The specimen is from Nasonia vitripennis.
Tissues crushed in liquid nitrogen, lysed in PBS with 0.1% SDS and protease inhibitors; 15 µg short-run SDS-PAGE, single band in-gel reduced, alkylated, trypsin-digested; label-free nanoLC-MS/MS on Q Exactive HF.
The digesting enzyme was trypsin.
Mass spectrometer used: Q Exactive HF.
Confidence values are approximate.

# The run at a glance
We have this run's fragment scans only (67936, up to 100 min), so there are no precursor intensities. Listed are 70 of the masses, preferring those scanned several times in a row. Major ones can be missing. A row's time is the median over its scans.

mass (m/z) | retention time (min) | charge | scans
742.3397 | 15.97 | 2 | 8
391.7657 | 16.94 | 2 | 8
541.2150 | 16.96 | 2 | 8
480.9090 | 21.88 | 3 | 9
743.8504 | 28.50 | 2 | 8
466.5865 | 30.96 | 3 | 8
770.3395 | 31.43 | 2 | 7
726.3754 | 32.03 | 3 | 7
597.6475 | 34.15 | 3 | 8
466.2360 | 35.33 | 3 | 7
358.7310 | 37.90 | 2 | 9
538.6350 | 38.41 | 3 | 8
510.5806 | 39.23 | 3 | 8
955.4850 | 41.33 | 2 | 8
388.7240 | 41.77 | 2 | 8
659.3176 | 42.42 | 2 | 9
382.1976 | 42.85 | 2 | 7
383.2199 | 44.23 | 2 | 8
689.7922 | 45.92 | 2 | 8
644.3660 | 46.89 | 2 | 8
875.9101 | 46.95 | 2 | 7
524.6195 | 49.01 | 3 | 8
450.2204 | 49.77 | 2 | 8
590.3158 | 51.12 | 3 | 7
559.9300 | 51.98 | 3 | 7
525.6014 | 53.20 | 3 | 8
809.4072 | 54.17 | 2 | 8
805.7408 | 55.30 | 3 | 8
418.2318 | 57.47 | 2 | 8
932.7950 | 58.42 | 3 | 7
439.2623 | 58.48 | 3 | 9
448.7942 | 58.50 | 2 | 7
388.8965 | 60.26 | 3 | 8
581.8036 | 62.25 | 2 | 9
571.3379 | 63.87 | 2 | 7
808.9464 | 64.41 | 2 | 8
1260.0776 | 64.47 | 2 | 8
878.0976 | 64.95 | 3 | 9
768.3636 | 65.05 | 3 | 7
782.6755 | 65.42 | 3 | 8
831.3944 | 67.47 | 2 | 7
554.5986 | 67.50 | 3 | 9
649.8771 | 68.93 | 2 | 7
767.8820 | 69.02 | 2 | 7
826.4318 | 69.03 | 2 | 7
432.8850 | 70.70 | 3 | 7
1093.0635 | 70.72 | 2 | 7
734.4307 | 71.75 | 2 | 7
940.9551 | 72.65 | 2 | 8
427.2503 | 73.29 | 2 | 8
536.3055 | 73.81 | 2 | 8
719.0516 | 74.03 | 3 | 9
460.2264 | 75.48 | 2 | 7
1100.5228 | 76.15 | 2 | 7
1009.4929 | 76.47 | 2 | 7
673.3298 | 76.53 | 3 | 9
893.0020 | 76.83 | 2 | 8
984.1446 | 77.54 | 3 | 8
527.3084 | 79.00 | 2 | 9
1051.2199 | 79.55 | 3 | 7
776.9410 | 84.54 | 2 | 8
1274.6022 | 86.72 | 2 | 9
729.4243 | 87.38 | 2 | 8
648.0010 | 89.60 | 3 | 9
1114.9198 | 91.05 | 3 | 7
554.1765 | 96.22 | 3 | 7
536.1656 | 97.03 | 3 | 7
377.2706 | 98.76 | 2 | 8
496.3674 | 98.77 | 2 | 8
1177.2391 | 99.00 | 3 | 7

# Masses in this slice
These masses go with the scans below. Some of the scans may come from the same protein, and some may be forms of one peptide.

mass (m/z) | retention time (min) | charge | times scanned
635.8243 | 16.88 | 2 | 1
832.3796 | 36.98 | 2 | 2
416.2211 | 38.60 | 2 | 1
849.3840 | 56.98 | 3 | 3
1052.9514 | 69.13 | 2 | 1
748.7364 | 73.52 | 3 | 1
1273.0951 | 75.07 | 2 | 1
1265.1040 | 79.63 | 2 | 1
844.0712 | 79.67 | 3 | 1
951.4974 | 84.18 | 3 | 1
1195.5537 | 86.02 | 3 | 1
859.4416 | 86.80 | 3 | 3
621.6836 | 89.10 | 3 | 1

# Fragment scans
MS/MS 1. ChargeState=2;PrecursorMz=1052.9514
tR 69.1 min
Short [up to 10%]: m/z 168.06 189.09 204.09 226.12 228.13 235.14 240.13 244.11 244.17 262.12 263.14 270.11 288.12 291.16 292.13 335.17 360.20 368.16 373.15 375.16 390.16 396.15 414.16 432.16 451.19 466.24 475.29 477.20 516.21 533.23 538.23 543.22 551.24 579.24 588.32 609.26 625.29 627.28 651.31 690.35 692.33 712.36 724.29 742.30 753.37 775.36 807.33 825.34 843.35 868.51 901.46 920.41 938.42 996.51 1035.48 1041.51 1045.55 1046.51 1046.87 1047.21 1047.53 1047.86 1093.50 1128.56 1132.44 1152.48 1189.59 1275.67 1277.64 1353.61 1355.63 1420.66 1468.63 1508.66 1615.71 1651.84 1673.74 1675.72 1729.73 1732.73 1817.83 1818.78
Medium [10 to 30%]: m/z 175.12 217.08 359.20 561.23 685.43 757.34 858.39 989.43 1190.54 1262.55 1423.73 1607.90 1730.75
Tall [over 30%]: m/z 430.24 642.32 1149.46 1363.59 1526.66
Identified fragments: y1 +R (175.12), y3 +PS (359.20), y4 +A (430.24), y6 +PD (642.32), y7 +D (757.34), y8 +T (858.39), y9 +M (989.43), y10 +C[+57.0215] (1149.46), y11 +I (1262.55), y12 +T (1363.59), y13 +Y (1526.66), y14 +F (1673.74), y15 +G (1730.75), b2 +SE (217.08), b3 +A (288.12), b6 +SGF (579.24), b7 +Y (742.30), b8 +T (843.35), y6-17 (625.29), y10-17 (1132.44), y13-18 (1508.66), b3-18 (270.11), b5-18 (414.16), b6-18 (561.23), b7-18 (724.29), b8-18 (825.34), b9-18 (938.42), a2 (189.09), a6 (551.24), internal SGF (292.13)
Sequence: SEASGFYTIC[+57.0215]MTDPDAPSR (prob. 99%)
From: Uncharacterized protein (100124111, A0A7M7IUD7)

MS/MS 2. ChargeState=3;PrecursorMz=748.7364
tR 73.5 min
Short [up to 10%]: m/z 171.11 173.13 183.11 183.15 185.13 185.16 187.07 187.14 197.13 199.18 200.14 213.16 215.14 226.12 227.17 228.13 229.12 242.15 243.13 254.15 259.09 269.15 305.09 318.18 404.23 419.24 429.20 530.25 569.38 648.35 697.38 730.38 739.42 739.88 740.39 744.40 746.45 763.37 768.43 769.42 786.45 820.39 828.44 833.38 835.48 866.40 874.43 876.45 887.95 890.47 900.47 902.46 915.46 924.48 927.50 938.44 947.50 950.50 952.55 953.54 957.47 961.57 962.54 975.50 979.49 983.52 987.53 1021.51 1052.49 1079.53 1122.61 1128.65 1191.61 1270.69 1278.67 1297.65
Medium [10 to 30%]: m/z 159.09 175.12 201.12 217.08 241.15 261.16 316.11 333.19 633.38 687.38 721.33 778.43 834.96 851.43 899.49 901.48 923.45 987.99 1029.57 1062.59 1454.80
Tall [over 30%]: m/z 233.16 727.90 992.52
Identified fragments: y2 +WK (333.19), y3 +A (404.23), y6 +PSV (687.38), y7 +V (786.45), y8 +D (901.48), y9 +K (1029.57), y10 +V (1128.65), y13 +PTQ (1454.80), y13^2 (727.90), y14^2 +T (778.43), y15^2 +L (834.96), y16^2 +E (899.49), y18^2 +GE (992.52), b2 +FI (261.16), b3 +G (318.18), y7-18 (768.43), y7-17 (769.42), y18-18^2 (983.52), b18-18^2 (947.50), a2 (233.16), internal IG (171.11), internal GE (187.07), internal LT-28 (187.14), internal VP (197.13), internal QV-28 (200.14), internal LT (215.14), internal QV (228.13), internal EL (243.13), internal EE (259.09), internal GEE (316.11), internal IGEE (429.20), imm W (159.09)
Sequence: FIGEELTPTQVKDVPSVAWK (prob. 99%)
From: Uncharacterized protein (100124111, A0A7M7IUD7)

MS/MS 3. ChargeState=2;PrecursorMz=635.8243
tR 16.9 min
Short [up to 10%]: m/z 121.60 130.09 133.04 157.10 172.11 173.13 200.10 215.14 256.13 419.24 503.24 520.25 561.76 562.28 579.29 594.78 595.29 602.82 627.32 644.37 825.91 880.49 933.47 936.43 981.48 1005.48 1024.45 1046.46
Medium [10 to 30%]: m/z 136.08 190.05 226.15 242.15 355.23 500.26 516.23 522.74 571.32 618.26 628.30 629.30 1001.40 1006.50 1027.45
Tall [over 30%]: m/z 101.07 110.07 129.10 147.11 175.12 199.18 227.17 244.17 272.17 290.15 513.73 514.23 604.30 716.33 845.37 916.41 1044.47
Identified fragments: y1 +R (175.12), y4 +STH (500.26), y5 +E (629.30), y6 +S (716.33), y7 +E (845.37), y8 +A (916.41), y9 +Q (1044.47), y9^2 (522.74), y10^2 +L (579.29), b2 +LL (227.17), b3 +Q (355.23), y9-17 (1027.45), y9-18^2 (513.73), y9-17^2 (514.23), a2 (199.18), prec-17^2 (627.32), internal QA-28 (172.11), internal QA (200.10), internal LQ (242.15), imm Q (101.07), imm H (110.07)
Sequence: LLQAESESTHR (prob. 99%)
From: Palmitoyltransferase (A0A7M7QCT0)

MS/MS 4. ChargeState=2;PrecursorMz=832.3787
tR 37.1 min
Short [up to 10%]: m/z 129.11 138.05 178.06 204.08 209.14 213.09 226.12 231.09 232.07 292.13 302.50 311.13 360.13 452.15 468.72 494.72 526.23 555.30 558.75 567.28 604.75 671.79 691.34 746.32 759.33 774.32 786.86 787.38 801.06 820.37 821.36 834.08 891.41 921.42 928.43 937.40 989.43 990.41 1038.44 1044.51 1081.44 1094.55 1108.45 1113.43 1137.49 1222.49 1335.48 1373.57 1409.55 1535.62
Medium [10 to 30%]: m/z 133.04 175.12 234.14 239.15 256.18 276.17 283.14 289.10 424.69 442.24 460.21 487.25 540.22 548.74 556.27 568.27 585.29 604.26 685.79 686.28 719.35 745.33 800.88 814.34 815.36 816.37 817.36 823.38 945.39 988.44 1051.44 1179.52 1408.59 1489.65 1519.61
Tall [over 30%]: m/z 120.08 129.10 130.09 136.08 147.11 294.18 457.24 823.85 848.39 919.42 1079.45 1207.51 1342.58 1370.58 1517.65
Identified fragments: y1 +K (147.11), y2 +F (294.18), y3 +Y (457.24), y5 +C[+57.0215]Q (745.33), y6 +A (816.37), y11 (1408.59), b2 +VR (256.18), b4 +GE (442.24), b6 +NY (719.35), b7 +E (848.39), b8 +A (919.42), b8^2 (460.21), b9 +C[+57.0215] (1079.45), b10 +Q (1207.51), b10^2 (604.26), b11 +Y (1370.58), b11^2 (685.79), b12 +F (1517.65), b12^2 (759.33), y1-18 (129.10), y1-17 (130.09), y2-18 (276.17), b2-17 (239.15), a10 (1179.52), a11 (1342.58), a12 (1489.65), prec-18^2 (823.38), internal C[+57.0215]Q (289.10), internal QY (292.13), imm F (120.08), imm R (129.11), imm C(cam) (133.04), imm Y (136.08)
Sequence: VRGENYEAC[+57.0215]QYFK (prob. 99%)
From: Cytochrome c oxidase subunit (100115654, A0A7M6URZ4)

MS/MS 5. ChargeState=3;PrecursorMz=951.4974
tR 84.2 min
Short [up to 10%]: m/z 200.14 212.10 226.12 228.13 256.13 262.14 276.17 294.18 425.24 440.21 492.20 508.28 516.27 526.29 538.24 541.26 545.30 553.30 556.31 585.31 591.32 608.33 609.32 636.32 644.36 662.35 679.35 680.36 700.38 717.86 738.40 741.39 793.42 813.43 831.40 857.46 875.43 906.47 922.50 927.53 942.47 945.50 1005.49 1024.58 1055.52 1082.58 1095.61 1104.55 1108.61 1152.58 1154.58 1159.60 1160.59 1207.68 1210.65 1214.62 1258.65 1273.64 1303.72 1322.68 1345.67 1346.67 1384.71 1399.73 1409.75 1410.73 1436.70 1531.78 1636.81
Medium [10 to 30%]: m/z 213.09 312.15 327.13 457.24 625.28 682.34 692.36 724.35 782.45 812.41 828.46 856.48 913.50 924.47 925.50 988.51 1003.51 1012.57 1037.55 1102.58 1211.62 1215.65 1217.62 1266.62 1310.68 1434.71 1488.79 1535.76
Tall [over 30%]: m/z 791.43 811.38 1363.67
Identified fragments: y2 +DK (262.14), y5 +SFE (625.28), y6 +V (724.35), y7 +S (811.38), y8 +L (924.47), y9 +L (1037.55), y10 +D (1152.58), y11 +N (1266.62), y12 +P (1363.67), y12^2 (682.34), y13 +A (1434.71), y13^2 (717.86), y14 +T (1535.76), y15 +T (1636.81), b2 +FK (276.17), b6 (692.36), b7 +V (791.43), b9 +PD (1003.51), b10 +V (1102.58), b11 +L (1215.65), b11^2 (608.33), b14 +TTA (1488.79), b15^2 +P (793.42), y12-18 (1345.67), b13-18^2 (700.38), internal PN (212.10), internal PD (213.09), internal VPD (312.15), internal PND (327.13), internal IVPD (425.24), internal PNDL (440.21), internal PDVLT (526.29), internal PNDLL (553.30), y12-18 13C (1346.67)
Sequence: FKSSEIVPDVLTTAPNDLLSVSFEDK isolated at M+1 (prob. 99%)
From: Uncharacterized protein (100124111, A0A7M7IUD7)

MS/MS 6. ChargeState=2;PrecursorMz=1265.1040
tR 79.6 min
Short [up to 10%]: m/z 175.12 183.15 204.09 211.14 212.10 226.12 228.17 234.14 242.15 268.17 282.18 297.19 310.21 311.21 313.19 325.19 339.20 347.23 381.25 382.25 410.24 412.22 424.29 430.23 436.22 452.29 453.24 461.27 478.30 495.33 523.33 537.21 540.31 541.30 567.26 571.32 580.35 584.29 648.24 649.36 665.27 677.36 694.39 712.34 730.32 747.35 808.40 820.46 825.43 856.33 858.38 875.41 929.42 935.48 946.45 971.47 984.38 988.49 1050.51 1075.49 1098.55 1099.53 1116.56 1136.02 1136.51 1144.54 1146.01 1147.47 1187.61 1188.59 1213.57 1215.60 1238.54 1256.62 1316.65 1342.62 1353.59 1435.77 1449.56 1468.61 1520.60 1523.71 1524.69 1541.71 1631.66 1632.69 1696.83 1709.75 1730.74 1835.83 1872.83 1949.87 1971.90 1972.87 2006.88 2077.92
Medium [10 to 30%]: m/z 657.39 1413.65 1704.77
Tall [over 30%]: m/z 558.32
Identified fragments: y2 +SK (234.14), y3 +I (347.23), y4 +N (461.27), y5 +P (558.32), y6 +V (657.39), y7 +Y (820.46), y8 +D (935.48), y9 +D (1050.51), y10 +Y (1213.57), y11 +E (1342.62), y12 +A (1413.65), y13 +Q (1541.71), y14 +Y (1704.77), y15 +M (1835.83), y16 +N (1949.87), y17 +G (2006.88), y18 +A (2077.92), y20^2 +PI (1144.54), b3 +LGA (242.15), b4 +P (339.20), b5 +I (452.29), b6 +A (523.33), b7 +G (580.35), b8 +N (694.39), b9 +M (825.43), b10 +Y (988.49), b11 +Q (1116.56), b13 +AE (1316.65), b16 +YDD (1709.75), b17 +Y (1872.83), b18 +V (1971.90), y5-18 (540.31), y5-17 (541.30), y13-18 (1523.71), y13-17 (1524.69), y20-17^2 (1136.02), b8-17 (677.36), b9-17 (808.40), b10-17 (971.47), b11-18 (1098.55), b11-17 (1099.53), a4 (311.21), a5 (424.29), a6 (495.33), internal PI-28 (183.15), internal PI (211.14), internal PN (212.10), internal GAP (226.12), internal API (282.18), internal PNI (325.19), internal PNIS (412.22), internal PIAGNM (584.29)
Sequence: LGAPIAGNMYQAEYDDYVPNISK (prob. 99%)
From: Uncharacterized protein (100124111, A0A7M7IUD7)

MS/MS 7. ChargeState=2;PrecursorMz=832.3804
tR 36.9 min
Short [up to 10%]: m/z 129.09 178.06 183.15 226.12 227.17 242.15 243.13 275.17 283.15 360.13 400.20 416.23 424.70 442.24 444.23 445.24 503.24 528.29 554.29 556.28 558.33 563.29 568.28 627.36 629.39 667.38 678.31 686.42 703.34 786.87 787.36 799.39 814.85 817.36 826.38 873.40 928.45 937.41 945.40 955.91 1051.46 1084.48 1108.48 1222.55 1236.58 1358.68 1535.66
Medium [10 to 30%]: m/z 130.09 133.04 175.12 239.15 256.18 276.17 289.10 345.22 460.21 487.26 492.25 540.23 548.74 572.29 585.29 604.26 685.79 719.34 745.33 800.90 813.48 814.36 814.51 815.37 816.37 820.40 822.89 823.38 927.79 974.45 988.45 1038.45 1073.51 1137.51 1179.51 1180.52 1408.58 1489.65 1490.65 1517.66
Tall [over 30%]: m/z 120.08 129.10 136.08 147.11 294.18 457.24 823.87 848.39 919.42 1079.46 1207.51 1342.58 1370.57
The same precursor as scan 4 and at about the same time. Shared peaks include scan 4's b11^2, b12, y1, y2, y3, y5, y6 and y11.
Identified fragments: y1 +K (147.11), y2 +F (294.18), y3 +Y (457.24), y4 +Q (585.29), y5 +C[+57.0215] (745.33), y6 +A (816.37), y7 +E (945.40), y8 +Y (1108.48), y11 +GEN (1408.58), b2 +VR (256.18), b4 +GE (442.24), b5 +N (556.28), b6 +Y (719.34), b7 +E (848.39), b7^2 (424.70), b8 +A (919.42), b8^2 (460.21), b9 +C[+57.0215] (1079.46), b9^2 (540.23), b10 +Q (1207.51), b10^2 (604.26), b11 +Y (1370.57), b11^2 (685.79), b12 +F (1517.66), y1-18 (129.10), y1-17 (130.09), y2-18 (276.17), y4-17 (568.28), b2-17 (239.15), a5 (528.29), a7 (820.40), a9 (1051.46), a11 (1342.58), a12 (1489.65), prec-18^2 (823.38), prec-17^2 (823.87), internal C[+57.0215]Q (289.10), internal AC[+57.0215]Q (360.13), imm F (120.08), imm C(cam) (133.04), imm Y (136.08), a12 13C (1490.65)
Sequence: VRGENYEAC[+57.0215]QYFK (prob. 99%)
From: Cytochrome c oxidase subunit (100115654, A0A7M6URZ4)

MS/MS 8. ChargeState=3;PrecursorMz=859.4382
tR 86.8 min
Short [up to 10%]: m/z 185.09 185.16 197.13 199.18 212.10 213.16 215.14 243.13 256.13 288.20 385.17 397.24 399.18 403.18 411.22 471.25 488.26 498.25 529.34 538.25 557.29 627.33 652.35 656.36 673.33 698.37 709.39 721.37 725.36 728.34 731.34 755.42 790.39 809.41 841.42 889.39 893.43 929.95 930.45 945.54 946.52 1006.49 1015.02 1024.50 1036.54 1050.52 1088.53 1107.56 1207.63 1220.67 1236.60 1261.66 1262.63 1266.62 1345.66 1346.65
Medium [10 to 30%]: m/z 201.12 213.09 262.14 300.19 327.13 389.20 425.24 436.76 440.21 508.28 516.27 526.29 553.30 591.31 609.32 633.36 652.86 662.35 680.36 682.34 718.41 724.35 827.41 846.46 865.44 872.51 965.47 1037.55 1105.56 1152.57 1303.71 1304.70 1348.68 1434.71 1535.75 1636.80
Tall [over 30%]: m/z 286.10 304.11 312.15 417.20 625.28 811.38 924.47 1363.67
Identified fragments: y2 +DK (262.14), y4 +FE (538.25), y5 +S (625.28), y6 +V (724.35), y7 +S (811.38), y8 +L (924.47), y9 +L (1037.55), y10 +D (1152.57), y11 +N (1266.62), y12 +P (1363.67), y12^2 (682.34), y13 +A (1434.71), y14 +T (1535.75), y15 +T (1636.80), b3 +SSE (304.11), b4 +I (417.20), b5 +V (516.27), b7 +PD (728.34), b8 +V (827.41), y12-18 (1345.66), y12-17 (1346.65), y12-18^2 (673.33), b3-18 (286.10), b4-18 (399.18), b5-18 (498.25), b8-18 (809.41), a4 (389.20), internal PD-28 (185.09), internal IV-28 (185.16), internal VP (197.13), internal LS (201.12), internal PN (212.10), internal PD (213.09), internal IV (213.16), internal LT (215.14), internal EI (243.13), internal LSV (300.19), internal VPD (312.15), internal PND (327.13), internal VPDV (411.22), internal IVPD (425.24), internal PNDL (440.21), internal PDVLT (526.29), internal PNDLL (553.30)
Sequence: SSEIVPDVLTTAPNDLLSVSFEDK (prob. 99%)
From: Uncharacterized protein (100124111, A0A7M7IUD7)

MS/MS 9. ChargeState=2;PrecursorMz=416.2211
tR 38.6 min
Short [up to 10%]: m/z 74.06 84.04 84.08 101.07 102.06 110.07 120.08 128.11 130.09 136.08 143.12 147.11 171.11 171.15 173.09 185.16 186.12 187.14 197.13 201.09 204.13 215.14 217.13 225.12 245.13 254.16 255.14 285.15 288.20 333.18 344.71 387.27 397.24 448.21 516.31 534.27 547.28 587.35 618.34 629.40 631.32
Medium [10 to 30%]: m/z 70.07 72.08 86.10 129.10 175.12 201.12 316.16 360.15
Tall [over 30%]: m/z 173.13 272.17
Identified fragments: y1 +R (175.12), y2 +P (272.17), y4 +FD (534.27), y5 +P (631.32), y5^2 (316.16), b2 +TV (201.12), y2-18 (254.16), y2-17 (255.14), a1 (74.06), a2 (173.13), internal VP (197.13), internal PF-28 (217.13), internal PF (245.13), internal PFD (360.15), imm P (70.07), imm V (72.08), imm F (120.08)
Sequence: TVPFDPR (prob. 98%)
From: Cytochrome c oxidase subunit (100115654, A0A7M6URZ4)

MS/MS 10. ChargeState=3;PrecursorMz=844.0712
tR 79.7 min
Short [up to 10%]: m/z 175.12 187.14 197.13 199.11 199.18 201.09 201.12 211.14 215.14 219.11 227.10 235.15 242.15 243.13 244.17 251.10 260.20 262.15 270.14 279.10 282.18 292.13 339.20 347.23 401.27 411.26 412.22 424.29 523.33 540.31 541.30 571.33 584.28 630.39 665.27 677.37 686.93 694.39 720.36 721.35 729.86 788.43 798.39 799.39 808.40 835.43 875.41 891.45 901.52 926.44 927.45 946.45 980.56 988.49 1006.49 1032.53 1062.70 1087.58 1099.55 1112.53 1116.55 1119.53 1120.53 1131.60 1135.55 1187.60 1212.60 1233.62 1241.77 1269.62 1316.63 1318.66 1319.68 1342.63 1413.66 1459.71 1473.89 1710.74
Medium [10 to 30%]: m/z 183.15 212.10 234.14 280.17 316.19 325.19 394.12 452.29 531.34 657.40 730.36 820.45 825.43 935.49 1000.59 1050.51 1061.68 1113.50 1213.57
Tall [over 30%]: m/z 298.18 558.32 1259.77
Identified fragments: y2 +SK (234.14), y3 +I (347.23), y5 +PN (558.32), y6 +V (657.40), y7 +Y (820.45), y8 +D (935.49), y9 +D (1050.51), y10 +Y (1213.57), y11 +E (1342.63), y12 +A (1413.66), b3 +LGA (242.15), b4 +P (339.20), b5 +I (452.29), b6 +A (523.33), b8 +GN (694.39), b9 +M (825.43), b10 +Y (988.49), b11 +Q (1116.55), b12 +A (1187.60), b13 +E (1316.63), y5-18 (540.31), y5-17 (541.30), b8-17 (677.37), b9-17 (808.40), a5 (424.29), internal API (282.18), internal PNI (325.19), internal YDD (394.12), internal PNIS (412.22), internal PIAGNM (584.28), y2 13C (235.15)
Sequence: LGAPIAGNMYQAEYDDYVPNISK isolated at M+1 (prob. 99%)
From: Uncharacterized protein (100124111, A0A7M7IUD7)

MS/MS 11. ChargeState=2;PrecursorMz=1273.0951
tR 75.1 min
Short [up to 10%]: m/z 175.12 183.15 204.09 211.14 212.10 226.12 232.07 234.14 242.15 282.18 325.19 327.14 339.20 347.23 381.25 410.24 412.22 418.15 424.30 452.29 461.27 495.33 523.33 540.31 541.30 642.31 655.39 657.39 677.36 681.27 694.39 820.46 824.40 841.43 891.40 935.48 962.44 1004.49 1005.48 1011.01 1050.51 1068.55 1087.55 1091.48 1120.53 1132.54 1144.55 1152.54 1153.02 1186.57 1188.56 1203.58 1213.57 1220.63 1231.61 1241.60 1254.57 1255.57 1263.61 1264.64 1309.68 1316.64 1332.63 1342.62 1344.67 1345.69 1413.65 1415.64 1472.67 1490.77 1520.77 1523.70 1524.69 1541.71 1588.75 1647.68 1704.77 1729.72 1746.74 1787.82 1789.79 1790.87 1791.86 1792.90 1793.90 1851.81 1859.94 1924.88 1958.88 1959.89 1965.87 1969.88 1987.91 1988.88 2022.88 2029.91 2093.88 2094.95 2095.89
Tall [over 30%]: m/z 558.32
Against scan 6, this peptide measures about 15.98 Da heavier. Shared peaks include that scan's y7, y8, y9, y10, y11, y12, y13 and y14. Shifted by that mass: that scan's b9 to 841.43, b10 to 1004.49, b11 to 1132.54, b13 to 1332.63, y15 to 1851.81.
Identified fragments: y2 +SK (234.14), y3 +I (347.23), y4 +N (461.27), y5 +P (558.32), y6 +V (657.39), y7 +Y (820.46), y8 +D (935.48), y9 +D (1050.51), y10 +Y (1213.57), y11 +E (1342.62), y12 +A (1413.65), y13 +Q (1541.71), y14 +Y (1704.77), y15 +M[+15.9949] (1851.81), y16 +N (1965.87), y17 +G (2022.88), y20^2 +PIA (1152.54), b3 +LGA (242.15), b4 +P (339.20), b5 +I (452.29), b6 +A (523.33), b8 +GN (694.39), b9 +M[+15.9949] (841.43), b10 +Y (1004.49), b11 +Q (1132.54), b12 +A (1203.58), b13 +E (1332.63), y5-18 (540.31), y5-17 (541.30), y13-18 (1523.70), y13-17 (1524.69), y15-64 (1787.82), y17-64 (1958.88), y18-64 (2029.91), y20-64^2 (1120.53), b8-17 (677.36), b9-17 (824.40), b11-64 (1068.55), b12-17 (1186.57), b18-18 (1969.88), a6 (495.33), internal PI-28 (183.15), internal PI (211.14), internal PN (212.10), internal GAP (226.12), internal API (282.18), internal PNI (325.19), internal PNIS (412.22), y17-64 13C (1959.89)
Sequence: LGAPIAGNM[+15.9949]YQAEYDDYVPNISK (prob. 99%)
From: Uncharacterized protein (100124111, A0A7M7IUD7)

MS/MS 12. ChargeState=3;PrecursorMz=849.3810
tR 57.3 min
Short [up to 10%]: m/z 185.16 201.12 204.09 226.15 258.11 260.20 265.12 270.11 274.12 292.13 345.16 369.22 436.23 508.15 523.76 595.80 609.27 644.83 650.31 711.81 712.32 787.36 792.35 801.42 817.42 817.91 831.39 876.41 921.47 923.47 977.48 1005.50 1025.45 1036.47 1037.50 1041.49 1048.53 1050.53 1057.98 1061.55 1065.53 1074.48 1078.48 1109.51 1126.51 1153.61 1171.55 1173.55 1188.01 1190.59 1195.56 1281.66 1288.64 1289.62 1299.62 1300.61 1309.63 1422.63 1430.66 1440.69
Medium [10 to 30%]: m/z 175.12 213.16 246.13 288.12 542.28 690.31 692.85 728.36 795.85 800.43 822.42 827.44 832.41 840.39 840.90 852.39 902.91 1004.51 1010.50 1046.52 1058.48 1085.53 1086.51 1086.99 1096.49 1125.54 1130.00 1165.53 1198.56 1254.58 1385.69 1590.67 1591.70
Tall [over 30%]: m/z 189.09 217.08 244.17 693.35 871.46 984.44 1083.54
Compared with scan 1, the neutral mass is about 441.23 Da heavier. Recurring here: that scan's b2 and b3. Moved by the same mass: that scan's y3 to 800.43 (y7 here), y4 to 871.46 (y8 here), y6 to 1083.54 (y10 here), y7 to 1198.56 (y11 here), y8 to 1299.62 (y12 here).
Identified fragments: y2 +PK (244.17), y7 (800.43), y8 +A (871.46), y8^2 (436.23), y10 +PD (1083.54), y10^2 (542.28), y11 +D (1198.56), y12 +T (1299.62), y12^2 (650.31), y13 +M (1430.66), y14 +C[+57.0215] (1590.67), y14^2 (795.85), y15^2 +I (852.39), y16^2 +T (902.91), y17^2 +Y (984.44), y18^2 +F (1057.98), y20^2 +SG (1130.00), y21^2 +A (1165.53), b2 +SE (217.08), b3 +A (288.12), y2-18 (226.15), y10-18 (1065.53), b3-18 (270.11), a2 (189.09), internal IC[+57.0215]-28 (246.13), internal YT (265.12), internal IC[+57.0215] (274.12), internal SGF (292.13), internal C[+57.0215]MTD (508.15), y18^2 13C (1058.48)
Sequence: SEASGFYTIC[+57.0215]MTDPDAPSRSEPK (prob. 99%)
From: Uncharacterized protein (100124111, A0A7M7IUD7)

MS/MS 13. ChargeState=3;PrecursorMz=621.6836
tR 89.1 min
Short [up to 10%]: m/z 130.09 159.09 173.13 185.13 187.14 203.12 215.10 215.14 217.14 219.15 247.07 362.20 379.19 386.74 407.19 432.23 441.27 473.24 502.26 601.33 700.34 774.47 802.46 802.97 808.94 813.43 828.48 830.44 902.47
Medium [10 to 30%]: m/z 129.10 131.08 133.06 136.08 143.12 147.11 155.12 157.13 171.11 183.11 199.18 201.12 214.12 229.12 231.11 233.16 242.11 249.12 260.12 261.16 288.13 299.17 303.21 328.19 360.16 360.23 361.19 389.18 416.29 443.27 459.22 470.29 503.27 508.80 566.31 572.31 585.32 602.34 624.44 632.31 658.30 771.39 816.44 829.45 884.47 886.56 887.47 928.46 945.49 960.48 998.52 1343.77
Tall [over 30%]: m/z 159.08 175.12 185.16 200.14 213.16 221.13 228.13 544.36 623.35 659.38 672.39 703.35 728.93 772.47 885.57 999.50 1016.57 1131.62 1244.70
Identified fragments: y1 +R (175.12), y2 +K (303.21), y3 +I (416.29), y4 +Q (544.36), y5 +D (659.38), y6 +L (772.47), y6^2 (386.74), y7^2 +I (443.27), y8^2 +M (508.80), y9 +D (1131.62), y9^2 (566.31), y10 +I (1244.70), y11 +V (1343.77), y11^2 (672.39), y12^2 +I (728.93), y13^2 +F (802.46), b2 +TG (159.08), b3 +T (260.12), b4 +F (407.19), y3-17^2 (200.14), b3-18 (242.11), b4-18 (389.18), b5-18 (502.26), b6-18 (601.33), b8-18 (829.45), b9-18 (960.48), a2 (131.08), a4 (379.19), internal VID (328.19), internal IDM (360.16), internal FIV (360.23), internal TFI (362.20), internal IVID (441.27), internal VIDM (459.22), internal IDMI (473.24), y13^2 13C (802.97)
Sequence: TGTFIVIDMILDQIKR (prob. 99%)
From: Tyrosine-protein phosphatase non-receptor type (A0A7M7QFR3)

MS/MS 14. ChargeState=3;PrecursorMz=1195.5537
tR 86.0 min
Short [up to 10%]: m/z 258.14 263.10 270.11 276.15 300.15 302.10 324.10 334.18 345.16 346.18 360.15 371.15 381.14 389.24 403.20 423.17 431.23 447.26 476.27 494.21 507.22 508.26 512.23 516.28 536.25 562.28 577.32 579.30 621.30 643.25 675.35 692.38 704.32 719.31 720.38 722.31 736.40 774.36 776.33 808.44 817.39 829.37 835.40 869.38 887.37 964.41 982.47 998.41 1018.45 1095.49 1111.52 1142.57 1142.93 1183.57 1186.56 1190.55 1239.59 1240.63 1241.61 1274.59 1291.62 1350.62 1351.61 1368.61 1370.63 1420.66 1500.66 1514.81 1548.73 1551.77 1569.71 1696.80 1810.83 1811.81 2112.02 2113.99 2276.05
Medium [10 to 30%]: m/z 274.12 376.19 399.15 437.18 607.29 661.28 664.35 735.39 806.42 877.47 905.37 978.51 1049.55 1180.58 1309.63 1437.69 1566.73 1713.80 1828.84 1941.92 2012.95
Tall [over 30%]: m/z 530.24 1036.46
Identified fragments: no ion series assigned
Sequence: no peptide assigned

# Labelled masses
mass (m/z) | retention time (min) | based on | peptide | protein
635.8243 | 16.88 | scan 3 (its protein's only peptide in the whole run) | LLQAESESTHR | Palmitoyltransferase (A0A7M7QCT0) (rests on one peptide)
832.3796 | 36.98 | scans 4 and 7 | VRGENYEAC[+57.0215]QYFK | Cytochrome c oxidase subunit (A0A7M6URZ4)
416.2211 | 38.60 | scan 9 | TVPFDPR | Cytochrome c oxidase subunit (A0A7M6URZ4)
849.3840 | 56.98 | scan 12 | SEASGFYTIC[+57.0215]MTDPDAPSRSEPK | Uncharacterized protein (A0A7M7IUD7)
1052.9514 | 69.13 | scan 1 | SEASGFYTIC[+57.0215]MTDPDAPSR | Uncharacterized protein (A0A7M7IUD7)
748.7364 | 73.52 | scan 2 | FIGEELTPTQVKDVPSVAWK | Uncharacterized protein (A0A7M7IUD7)
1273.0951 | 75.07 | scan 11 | LGAPIAGNM[+15.9949]YQAEYDDYVPNISK | Uncharacterized protein (A0A7M7IUD7)
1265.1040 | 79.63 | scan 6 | LGAPIAGNMYQAEYDDYVPNISK | Uncharacterized protein (A0A7M7IUD7)
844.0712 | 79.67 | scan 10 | LGAPIAGNMYQAEYDDYVPNISK isolated at M+1 | Uncharacterized protein (A0A7M7IUD7)
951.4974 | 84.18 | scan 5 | FKSSEIVPDVLTTAPNDLLSVSFEDK isolated at M+1 | Uncharacterized protein (A0A7M7IUD7)
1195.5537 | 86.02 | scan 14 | unknown | -
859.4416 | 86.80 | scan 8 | SSEIVPDVLTTAPNDLLSVSFEDK | Uncharacterized protein (A0A7M7IUD7)
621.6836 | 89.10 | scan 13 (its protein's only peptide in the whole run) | TGTFIVIDMILDQIKR | Tyrosine-protein phosphatase non-receptor type (A0A7M7QFR3) (rests on one peptide)

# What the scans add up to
- Scans 1, 2, 5, 6, 8, 10, 11 and 12: 6 peptides of Uncharacterized protein (100124111, A0A7M7IUD7). These scans cover residues 25-50, 54-96 and 178-200 of its 206 residues.
- Scans 4, 7 and 9: 2 peptides of Cytochrome c oxidase subunit (100115654, A0A7M6URZ4). These scans cover residues 12-18 and 41-53 of its 81 residues.